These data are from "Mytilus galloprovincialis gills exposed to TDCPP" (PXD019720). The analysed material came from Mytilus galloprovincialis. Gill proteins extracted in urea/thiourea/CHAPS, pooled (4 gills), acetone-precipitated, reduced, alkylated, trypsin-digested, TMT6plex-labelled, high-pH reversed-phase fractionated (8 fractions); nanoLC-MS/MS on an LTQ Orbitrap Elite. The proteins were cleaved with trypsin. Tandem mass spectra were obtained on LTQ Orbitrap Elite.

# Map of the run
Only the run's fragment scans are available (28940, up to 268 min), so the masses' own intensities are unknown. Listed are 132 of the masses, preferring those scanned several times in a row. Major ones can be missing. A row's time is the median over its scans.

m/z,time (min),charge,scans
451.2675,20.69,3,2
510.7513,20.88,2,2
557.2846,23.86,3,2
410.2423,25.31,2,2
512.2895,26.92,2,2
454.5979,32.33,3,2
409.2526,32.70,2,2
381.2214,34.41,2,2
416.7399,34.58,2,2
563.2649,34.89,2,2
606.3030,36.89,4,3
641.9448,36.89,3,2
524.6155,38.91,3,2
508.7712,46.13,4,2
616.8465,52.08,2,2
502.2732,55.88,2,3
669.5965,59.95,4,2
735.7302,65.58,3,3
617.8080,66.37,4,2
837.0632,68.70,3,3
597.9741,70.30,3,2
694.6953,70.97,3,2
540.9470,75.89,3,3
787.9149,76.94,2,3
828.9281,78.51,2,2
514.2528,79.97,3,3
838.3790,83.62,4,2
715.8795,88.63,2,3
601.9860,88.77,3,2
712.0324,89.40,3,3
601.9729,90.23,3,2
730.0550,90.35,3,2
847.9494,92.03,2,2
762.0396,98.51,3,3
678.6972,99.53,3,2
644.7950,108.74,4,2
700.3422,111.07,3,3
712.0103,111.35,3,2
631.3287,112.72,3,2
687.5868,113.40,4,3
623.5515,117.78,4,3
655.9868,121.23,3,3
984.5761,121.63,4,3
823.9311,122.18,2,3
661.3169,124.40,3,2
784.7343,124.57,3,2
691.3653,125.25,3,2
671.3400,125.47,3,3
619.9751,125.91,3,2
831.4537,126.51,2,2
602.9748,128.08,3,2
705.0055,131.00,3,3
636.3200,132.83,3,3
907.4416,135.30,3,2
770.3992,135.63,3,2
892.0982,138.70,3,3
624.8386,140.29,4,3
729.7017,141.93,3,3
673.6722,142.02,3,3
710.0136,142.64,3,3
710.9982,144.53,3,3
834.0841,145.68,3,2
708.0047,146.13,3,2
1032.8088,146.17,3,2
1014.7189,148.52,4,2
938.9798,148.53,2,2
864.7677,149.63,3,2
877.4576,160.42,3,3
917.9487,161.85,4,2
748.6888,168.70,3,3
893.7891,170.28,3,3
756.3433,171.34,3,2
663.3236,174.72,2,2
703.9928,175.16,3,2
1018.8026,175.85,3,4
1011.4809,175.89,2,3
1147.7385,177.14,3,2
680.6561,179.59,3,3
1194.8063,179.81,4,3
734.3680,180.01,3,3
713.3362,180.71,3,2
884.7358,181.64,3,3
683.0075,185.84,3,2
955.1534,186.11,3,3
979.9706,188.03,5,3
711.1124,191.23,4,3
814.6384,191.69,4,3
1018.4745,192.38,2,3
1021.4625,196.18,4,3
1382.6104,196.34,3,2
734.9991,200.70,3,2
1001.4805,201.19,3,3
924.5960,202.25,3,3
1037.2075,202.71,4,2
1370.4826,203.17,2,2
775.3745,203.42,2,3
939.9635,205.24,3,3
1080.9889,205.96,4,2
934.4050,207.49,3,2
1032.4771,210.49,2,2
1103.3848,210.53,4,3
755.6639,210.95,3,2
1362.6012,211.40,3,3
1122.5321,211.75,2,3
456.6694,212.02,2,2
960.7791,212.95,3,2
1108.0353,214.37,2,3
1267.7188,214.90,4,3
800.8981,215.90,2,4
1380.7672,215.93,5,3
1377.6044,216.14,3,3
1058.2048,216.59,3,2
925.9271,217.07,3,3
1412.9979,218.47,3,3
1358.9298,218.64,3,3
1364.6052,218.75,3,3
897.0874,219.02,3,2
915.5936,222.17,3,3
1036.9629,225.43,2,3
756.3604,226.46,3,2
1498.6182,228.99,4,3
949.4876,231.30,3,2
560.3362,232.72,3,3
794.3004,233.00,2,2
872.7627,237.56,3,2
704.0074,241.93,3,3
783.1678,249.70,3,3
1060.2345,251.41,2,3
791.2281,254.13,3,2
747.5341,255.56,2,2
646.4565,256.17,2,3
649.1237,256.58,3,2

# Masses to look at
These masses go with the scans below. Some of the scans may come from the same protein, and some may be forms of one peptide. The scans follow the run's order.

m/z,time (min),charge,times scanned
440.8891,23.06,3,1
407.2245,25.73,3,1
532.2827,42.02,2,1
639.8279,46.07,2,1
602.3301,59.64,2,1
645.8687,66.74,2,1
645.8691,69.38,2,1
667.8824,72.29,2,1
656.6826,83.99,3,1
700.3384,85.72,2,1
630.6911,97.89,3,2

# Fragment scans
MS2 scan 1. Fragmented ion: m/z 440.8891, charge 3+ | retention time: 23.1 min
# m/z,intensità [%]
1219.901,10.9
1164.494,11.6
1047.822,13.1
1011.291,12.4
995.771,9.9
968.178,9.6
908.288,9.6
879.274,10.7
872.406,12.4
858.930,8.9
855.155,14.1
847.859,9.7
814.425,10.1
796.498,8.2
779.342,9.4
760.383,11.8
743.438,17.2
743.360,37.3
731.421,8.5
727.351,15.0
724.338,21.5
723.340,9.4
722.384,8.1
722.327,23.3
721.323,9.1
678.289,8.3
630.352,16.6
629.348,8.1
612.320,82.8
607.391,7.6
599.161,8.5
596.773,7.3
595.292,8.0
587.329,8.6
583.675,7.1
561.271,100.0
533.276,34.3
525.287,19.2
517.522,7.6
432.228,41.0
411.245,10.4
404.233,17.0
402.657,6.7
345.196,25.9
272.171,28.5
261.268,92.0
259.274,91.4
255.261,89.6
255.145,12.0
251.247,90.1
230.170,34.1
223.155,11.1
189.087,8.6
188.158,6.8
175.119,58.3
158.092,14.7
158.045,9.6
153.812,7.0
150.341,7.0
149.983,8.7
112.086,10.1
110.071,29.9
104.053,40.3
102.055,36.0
Candidate peptides:
1. (tmt)-DSEMSNRPR (99%)
Fragment annotation: 561.271 [b3], 612.320 [y5-NH3], 175.119 [y1], 432.228 [b2], 104.053 [immonium M], 743.360 [y6-NH3], 102.055 [immonium E], 533.276 [a3], 230.170 [cleaved tag], 272.171 [y2], 345.196 [b1], 525.287 [y4-NH3], 404.233 [a2], 158.092 [y1-NH3], 872.406 [y7-NH3], 255.145 [y2-NH3], 760.383 [y6], 411.245 [y3-NH3], 112.086 [immonium R-NH3], 779.342 [b5], 629.348 [y5]

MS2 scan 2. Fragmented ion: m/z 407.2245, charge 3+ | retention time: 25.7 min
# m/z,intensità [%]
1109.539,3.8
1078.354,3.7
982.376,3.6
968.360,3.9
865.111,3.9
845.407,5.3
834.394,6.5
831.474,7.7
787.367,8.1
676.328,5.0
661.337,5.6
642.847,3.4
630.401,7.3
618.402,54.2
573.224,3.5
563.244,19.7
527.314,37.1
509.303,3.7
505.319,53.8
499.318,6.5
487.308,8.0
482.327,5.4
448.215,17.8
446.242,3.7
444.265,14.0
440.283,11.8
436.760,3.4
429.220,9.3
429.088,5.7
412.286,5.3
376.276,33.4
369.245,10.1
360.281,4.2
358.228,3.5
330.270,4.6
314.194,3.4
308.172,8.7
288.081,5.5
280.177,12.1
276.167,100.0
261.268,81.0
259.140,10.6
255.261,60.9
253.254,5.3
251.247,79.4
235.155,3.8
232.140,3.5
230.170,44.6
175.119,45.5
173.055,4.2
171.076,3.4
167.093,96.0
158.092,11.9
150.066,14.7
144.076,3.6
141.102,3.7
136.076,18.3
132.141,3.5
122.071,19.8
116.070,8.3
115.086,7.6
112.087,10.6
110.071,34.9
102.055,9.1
Candidate peptides:
1. (tmt)-RASIDGDTR (95%)
Fragment annotation: 276.167 [y2], 175.119 [y1], 230.170 [cleaved tag], 527.314 [b3-NH3], 563.244 [y5], 448.215 [y4], 158.092 [y1-NH3], 440.283 [b2-NH3], 112.087 [immonium R-NH3], 259.140 [y2-NH3], 834.394 [y8], 288.081 [internal-DGD], 676.328 [y6]

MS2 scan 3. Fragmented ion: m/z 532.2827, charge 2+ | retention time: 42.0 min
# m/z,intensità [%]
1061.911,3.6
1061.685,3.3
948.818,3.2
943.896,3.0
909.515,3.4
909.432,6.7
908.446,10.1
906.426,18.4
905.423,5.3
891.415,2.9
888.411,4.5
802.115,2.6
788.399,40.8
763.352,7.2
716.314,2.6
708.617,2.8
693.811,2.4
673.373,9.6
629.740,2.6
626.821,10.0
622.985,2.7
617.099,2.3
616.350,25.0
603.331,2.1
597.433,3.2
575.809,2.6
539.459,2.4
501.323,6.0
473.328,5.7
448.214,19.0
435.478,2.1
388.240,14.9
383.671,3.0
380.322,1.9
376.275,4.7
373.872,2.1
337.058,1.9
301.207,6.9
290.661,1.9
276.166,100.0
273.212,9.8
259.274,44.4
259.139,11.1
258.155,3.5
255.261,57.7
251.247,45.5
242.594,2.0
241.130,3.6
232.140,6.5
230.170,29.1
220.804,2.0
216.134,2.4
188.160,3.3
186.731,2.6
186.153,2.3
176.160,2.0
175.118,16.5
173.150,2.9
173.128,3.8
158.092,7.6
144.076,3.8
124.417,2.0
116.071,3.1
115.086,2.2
Relative to scan 2, the neutral mass is about 156.10 Da lighter. The peaks in common include that scan's y1, y2 and y4.
Candidate peptides:
1. (tmt)-ASIDGDTR (99%)
Fragment annotation: 276.166 [y2], 788.399 [b6], 230.170 [cleaved tag], 616.350 [b4], 448.214 [y4], 175.118 [y1], 388.240 [b2], 259.139 [y2-NH3], 273.212 [a1], 673.373 [b5], 158.092 [y1-NH3], 763.352 [y7], 301.207 [b1], 501.323 [b3], 473.328 [a3], 258.155 [y2-H2O]

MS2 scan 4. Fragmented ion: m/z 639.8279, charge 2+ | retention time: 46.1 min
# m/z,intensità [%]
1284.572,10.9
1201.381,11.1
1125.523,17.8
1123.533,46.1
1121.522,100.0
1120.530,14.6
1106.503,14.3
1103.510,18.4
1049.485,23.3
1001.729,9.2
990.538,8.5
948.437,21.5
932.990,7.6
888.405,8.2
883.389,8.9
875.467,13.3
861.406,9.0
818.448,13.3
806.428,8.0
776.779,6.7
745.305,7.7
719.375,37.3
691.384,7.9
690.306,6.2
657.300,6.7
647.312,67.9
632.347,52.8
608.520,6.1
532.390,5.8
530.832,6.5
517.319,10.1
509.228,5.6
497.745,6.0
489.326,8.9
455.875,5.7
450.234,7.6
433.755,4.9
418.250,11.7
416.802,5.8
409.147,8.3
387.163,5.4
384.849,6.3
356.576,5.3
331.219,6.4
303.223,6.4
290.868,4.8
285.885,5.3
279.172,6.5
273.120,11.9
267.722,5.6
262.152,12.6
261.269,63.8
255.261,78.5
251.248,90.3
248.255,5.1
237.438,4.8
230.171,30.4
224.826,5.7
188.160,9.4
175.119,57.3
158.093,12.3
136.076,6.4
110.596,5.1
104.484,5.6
Candidate peptides:
1. (tmt)-TSVDSVGNDR (99%)
Fragment annotation: 647.312 [y6], 175.119 [y1], 632.347 [b4], 719.375 [b5], 230.171 [cleaved tag], 948.437 [y9], 875.467 [b7], 818.448 [b6], 158.093 [y1-NH3], 273.120 [y2-NH3], 418.250 [b2], 517.319 [b3], 861.406 [y8], 489.326 [a3], 691.384 [a5], 745.305 [y7-NH3], 331.219 [b1], 303.223 [a1], 387.163 [y3-NH3]

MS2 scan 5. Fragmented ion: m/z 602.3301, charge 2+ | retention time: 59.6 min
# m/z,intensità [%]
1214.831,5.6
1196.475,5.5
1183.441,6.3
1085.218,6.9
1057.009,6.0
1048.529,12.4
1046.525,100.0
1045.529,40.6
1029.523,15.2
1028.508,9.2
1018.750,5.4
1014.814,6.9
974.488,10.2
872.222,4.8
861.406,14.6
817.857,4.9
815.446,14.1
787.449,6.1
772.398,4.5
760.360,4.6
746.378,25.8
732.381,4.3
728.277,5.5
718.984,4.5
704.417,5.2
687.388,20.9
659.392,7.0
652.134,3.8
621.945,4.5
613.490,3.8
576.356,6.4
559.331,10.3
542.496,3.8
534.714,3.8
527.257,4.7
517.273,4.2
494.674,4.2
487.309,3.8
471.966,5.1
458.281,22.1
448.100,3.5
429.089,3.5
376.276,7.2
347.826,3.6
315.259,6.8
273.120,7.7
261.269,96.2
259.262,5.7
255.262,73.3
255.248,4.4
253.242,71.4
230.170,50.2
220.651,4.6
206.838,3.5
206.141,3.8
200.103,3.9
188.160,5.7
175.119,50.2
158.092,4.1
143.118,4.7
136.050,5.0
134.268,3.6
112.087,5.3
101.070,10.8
Candidate peptides:
1. (tmt)-IDTQQVDR (98%)
Fragment annotation: 175.119 [y1], 230.170 [cleaved tag], 746.378 [y6], 458.281 [b2], 687.388 [b4], 861.406 [y7], 815.446 [b5], 101.070 [immonium Q], 559.331 [b3], 273.120 [y2-NH3], 659.392 [a4], 315.259 [a1], 787.449 [a5], 112.087 [immonium R-NH3], 517.273 [y4], 158.092 [y1-NH3]

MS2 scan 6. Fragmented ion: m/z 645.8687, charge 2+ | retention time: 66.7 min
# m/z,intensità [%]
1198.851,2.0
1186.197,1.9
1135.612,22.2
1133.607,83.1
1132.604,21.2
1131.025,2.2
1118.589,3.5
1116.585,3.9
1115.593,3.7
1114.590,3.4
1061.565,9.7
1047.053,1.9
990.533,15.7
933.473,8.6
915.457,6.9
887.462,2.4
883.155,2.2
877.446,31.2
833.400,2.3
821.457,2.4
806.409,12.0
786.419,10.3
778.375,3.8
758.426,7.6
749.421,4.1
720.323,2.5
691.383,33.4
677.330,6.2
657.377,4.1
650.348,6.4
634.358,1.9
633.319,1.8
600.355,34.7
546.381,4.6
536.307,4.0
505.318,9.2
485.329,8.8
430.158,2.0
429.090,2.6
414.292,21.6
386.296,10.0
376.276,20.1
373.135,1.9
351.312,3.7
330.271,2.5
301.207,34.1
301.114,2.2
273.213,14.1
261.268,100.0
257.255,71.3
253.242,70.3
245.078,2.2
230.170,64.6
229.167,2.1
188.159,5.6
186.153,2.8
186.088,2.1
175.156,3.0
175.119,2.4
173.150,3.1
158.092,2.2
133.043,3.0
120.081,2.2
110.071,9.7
Candidate peptides:
1. (tmt)-AIADGEEK(tmt) (99%)
Fragment annotation: 230.170 [cleaved tag], 600.355 [b4], 301.207 [b1], 691.383 [y4], 877.446 [y6], 414.292 [b2], 376.276 [y1], 990.533 [y7], 273.213 [a1], 806.409 [y5], 786.419 [b6], 386.296 [a2], 505.318 [y2], 485.329 [b3], 758.426 [a6], 915.457 [b7], 657.377 [b5], 887.462 [a7], 634.358 [y3], 373.135 [internal-ADGE]

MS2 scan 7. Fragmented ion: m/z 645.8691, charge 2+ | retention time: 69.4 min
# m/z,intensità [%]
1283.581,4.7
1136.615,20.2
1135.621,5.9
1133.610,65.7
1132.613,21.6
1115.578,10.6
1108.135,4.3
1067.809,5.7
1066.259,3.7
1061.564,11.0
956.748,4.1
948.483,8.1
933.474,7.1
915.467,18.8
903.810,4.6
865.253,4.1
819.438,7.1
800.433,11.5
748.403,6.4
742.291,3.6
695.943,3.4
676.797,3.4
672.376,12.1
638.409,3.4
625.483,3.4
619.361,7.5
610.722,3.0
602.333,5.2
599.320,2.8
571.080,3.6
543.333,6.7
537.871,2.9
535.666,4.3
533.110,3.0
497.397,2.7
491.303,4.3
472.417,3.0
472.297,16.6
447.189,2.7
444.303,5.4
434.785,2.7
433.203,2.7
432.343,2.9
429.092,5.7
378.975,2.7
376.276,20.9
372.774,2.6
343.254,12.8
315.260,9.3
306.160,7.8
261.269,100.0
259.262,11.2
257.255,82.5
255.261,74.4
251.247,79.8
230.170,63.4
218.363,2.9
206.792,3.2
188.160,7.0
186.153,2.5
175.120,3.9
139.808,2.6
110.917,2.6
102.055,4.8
Candidate peptides:
1. (tmt)-LEAEQDK(tmt) (99%)
Fragment annotation: 230.170 [cleaved tag], 376.276 [y1], 915.467 [b6], 472.297 [b2], 343.254 [b1], 672.376 [b4], 800.433 [b5], 315.260 [a1], 948.483 [y6], 619.361 [y3], 819.438 [y5], 543.333 [b3], 748.403 [y4], 444.303 [a2], 602.333 [y3-NH3], 102.055 [immonium E], 491.303 [y2]

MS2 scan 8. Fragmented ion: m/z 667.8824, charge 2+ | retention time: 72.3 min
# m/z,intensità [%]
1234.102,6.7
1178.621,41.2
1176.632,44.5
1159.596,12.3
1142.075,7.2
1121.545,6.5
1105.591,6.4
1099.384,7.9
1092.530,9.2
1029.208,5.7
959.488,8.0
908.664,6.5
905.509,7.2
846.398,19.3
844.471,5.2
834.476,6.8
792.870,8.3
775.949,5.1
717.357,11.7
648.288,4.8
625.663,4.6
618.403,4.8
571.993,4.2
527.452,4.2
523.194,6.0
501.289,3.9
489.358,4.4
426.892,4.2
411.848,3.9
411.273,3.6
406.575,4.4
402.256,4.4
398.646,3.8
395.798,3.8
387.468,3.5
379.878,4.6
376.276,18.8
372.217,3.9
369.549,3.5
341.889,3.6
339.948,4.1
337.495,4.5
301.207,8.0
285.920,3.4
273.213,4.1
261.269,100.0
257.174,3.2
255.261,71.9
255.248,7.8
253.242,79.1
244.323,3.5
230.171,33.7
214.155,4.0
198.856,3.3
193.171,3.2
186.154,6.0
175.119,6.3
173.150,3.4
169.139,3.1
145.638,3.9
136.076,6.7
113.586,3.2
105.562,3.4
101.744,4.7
Candidate peptides:
1. (tmt)-AEASEELK(tmt) (80%)
Fragment annotation: 230.171 [cleaved tag], 846.398 [b6], 376.276 [y1], 717.357 [b5], 301.207 [b1], 959.488 [b7], 905.509 [y6], 834.476 [y5], 618.403 [y3], 489.358 [y2], 402.256 [a2], 273.213 [a1], 501.289 [b3]

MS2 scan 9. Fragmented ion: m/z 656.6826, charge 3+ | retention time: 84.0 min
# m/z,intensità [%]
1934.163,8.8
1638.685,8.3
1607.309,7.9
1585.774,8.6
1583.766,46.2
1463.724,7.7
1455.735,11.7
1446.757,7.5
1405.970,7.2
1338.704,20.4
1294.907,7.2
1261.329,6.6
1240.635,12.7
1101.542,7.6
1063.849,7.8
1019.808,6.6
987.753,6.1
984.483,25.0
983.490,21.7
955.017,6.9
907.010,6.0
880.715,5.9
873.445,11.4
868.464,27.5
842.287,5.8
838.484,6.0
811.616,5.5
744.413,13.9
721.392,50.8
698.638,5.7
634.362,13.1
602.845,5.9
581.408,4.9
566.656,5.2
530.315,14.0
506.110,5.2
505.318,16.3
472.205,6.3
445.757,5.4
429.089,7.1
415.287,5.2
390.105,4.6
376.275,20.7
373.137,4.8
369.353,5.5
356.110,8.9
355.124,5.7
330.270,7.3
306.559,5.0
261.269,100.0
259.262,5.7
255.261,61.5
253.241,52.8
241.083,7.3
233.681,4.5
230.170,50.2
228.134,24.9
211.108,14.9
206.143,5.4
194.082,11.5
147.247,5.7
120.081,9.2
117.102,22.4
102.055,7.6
Candidate peptides:
1. VQEDVGK(tmt)DFSEEK(tmt) (99%)
Fragment annotation: 721.392 [y4], 230.170 [cleaved tag], 868.464 [y5], 228.134 [b2], 983.490 [y6], 376.275 [y1], 505.318 [y2], 211.108 [b2-NH3], 530.315 [internal-GK(tmt)D], 634.362 [y3], 120.081 [immonium F], 1463.724 [b11], 102.055 [immonium E], 472.205 [b4], 355.124 [internal-QED-H2O], 373.137 [internal-QED]

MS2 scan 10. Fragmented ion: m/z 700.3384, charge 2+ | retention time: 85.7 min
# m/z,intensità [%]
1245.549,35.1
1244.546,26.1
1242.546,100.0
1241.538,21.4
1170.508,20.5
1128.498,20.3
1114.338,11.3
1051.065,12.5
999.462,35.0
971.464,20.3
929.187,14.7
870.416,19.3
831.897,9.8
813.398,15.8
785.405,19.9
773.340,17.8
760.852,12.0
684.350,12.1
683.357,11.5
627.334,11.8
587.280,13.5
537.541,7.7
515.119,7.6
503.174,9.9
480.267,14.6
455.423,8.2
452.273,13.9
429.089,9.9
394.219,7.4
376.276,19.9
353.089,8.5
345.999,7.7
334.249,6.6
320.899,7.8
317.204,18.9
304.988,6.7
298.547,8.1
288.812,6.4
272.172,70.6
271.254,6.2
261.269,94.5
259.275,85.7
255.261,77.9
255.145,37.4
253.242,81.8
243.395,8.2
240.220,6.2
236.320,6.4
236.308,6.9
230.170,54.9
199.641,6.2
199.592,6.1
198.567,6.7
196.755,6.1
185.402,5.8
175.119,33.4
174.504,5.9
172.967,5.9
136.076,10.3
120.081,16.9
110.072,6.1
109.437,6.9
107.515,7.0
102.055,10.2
Candidate peptides:
1. (tmt)-SYFGEGEEPR (99%)
Fragment annotation: 272.172 [y2], 230.170 [cleaved tag], 255.145 [y2-NH3], 999.462 [b7], 175.119 [y1], 971.464 [a7], 1128.498 [b8], 785.405 [a5], 870.416 [b6], 317.204 [b1], 773.340 [y7], 120.081 [immonium F], 813.398 [b5], 480.267 [b2], 452.273 [a2], 587.280 [y5], 684.350 [b4], 627.334 [b3], 136.076 [immonium Y], 102.055 [immonium E]

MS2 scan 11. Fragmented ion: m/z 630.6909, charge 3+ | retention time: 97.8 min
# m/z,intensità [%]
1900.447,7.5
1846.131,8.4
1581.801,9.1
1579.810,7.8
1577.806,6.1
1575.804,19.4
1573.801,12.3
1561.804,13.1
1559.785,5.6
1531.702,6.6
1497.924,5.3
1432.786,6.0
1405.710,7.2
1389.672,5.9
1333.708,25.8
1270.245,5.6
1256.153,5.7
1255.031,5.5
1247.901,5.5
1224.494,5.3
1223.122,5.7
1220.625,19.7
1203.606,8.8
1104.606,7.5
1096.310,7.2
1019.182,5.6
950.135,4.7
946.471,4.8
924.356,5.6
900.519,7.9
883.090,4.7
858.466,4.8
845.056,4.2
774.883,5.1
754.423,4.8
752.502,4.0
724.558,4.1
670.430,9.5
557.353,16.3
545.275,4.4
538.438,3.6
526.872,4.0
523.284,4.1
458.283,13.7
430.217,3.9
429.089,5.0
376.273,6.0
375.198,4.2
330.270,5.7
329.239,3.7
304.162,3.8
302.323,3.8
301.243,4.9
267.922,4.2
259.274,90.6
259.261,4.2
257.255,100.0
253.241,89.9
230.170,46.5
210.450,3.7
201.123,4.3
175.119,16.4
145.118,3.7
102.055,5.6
Candidate peptides:
1. (tmt)-VEVLTEEEK(tmt)AER (99%)
Fragment annotation: 230.170 [cleaved tag], 1333.708 [y9], 1220.625 [y8], 175.119 [y1], 557.353 [b3], 458.283 [b2], 1561.804 [y11], 670.430 [b4], 1203.606 [y8-NH3], 900.519 [b6], 1432.786 [y10], 102.055 [immonium E], 301.243 [a1], 858.466 [b11++], 375.198 [y3], 304.162 [y2], 329.239 [b1]

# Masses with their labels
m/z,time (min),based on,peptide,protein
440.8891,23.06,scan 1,(tmt)-DSEMSNRPR,Cysteine and glycine-rich protein (A0A8B6HEV7)
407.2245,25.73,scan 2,(tmt)-RASIDGDTR,Uncharacterized protein (A0A8B6DMB9)
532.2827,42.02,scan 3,(tmt)-ASIDGDTR,Uncharacterized protein (A0A8B6DMB9)
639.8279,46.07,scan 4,(tmt)-TSVDSVGNDR,Uncharacterized protein (A0A8B6DMB9)
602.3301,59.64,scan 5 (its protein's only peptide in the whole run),(tmt)-IDTQQVDR,Pericentriolar material 1 protein (A0A8B6DK06) (rests on one peptide)
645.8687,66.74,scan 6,(tmt)-AIADGEEK(tmt),"a variant or close relative of Dynein heavy chain, axonemal (A0A8B6DPS1)"
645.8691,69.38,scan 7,(tmt)-LEAEQDK(tmt),Ribosome-binding protein 1 (A0A8B6D5B5)
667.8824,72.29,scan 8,(tmt)-AEASEELK(tmt) (uncertain),"a variant or close relative of Dynein heavy chain, axonemal (A0A8B6DPS1), if the peptide is right"
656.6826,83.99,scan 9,VQEDVGK(tmt)DFSEEK(tmt),Citrate synthase (A0A8B6C153)
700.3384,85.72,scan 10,(tmt)-SYFGEGEEPR,"Dynein heavy chain, axonemal (A0A8B6DPS1)"
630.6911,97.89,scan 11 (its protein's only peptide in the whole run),(tmt)-VEVLTEEEK(tmt)AER,Hsp90 chaperone protein kinase-targeting subunit (A0A8B6E8R1) (rests on one peptide)

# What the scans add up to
- Scans 2, 3 and 4: 3 peptides of Uncharacterized protein (MGAL_10B055727, A0A8B6DMB9). These scans cover residues 41-59 of its 108 residues.
- Scans 6 and 10: 2 peptides of Dynein heavy chain, axonemal (MGAL_10B063050, A0A8B6DPS1) or of its close relatives. Scan 8 may belong here too.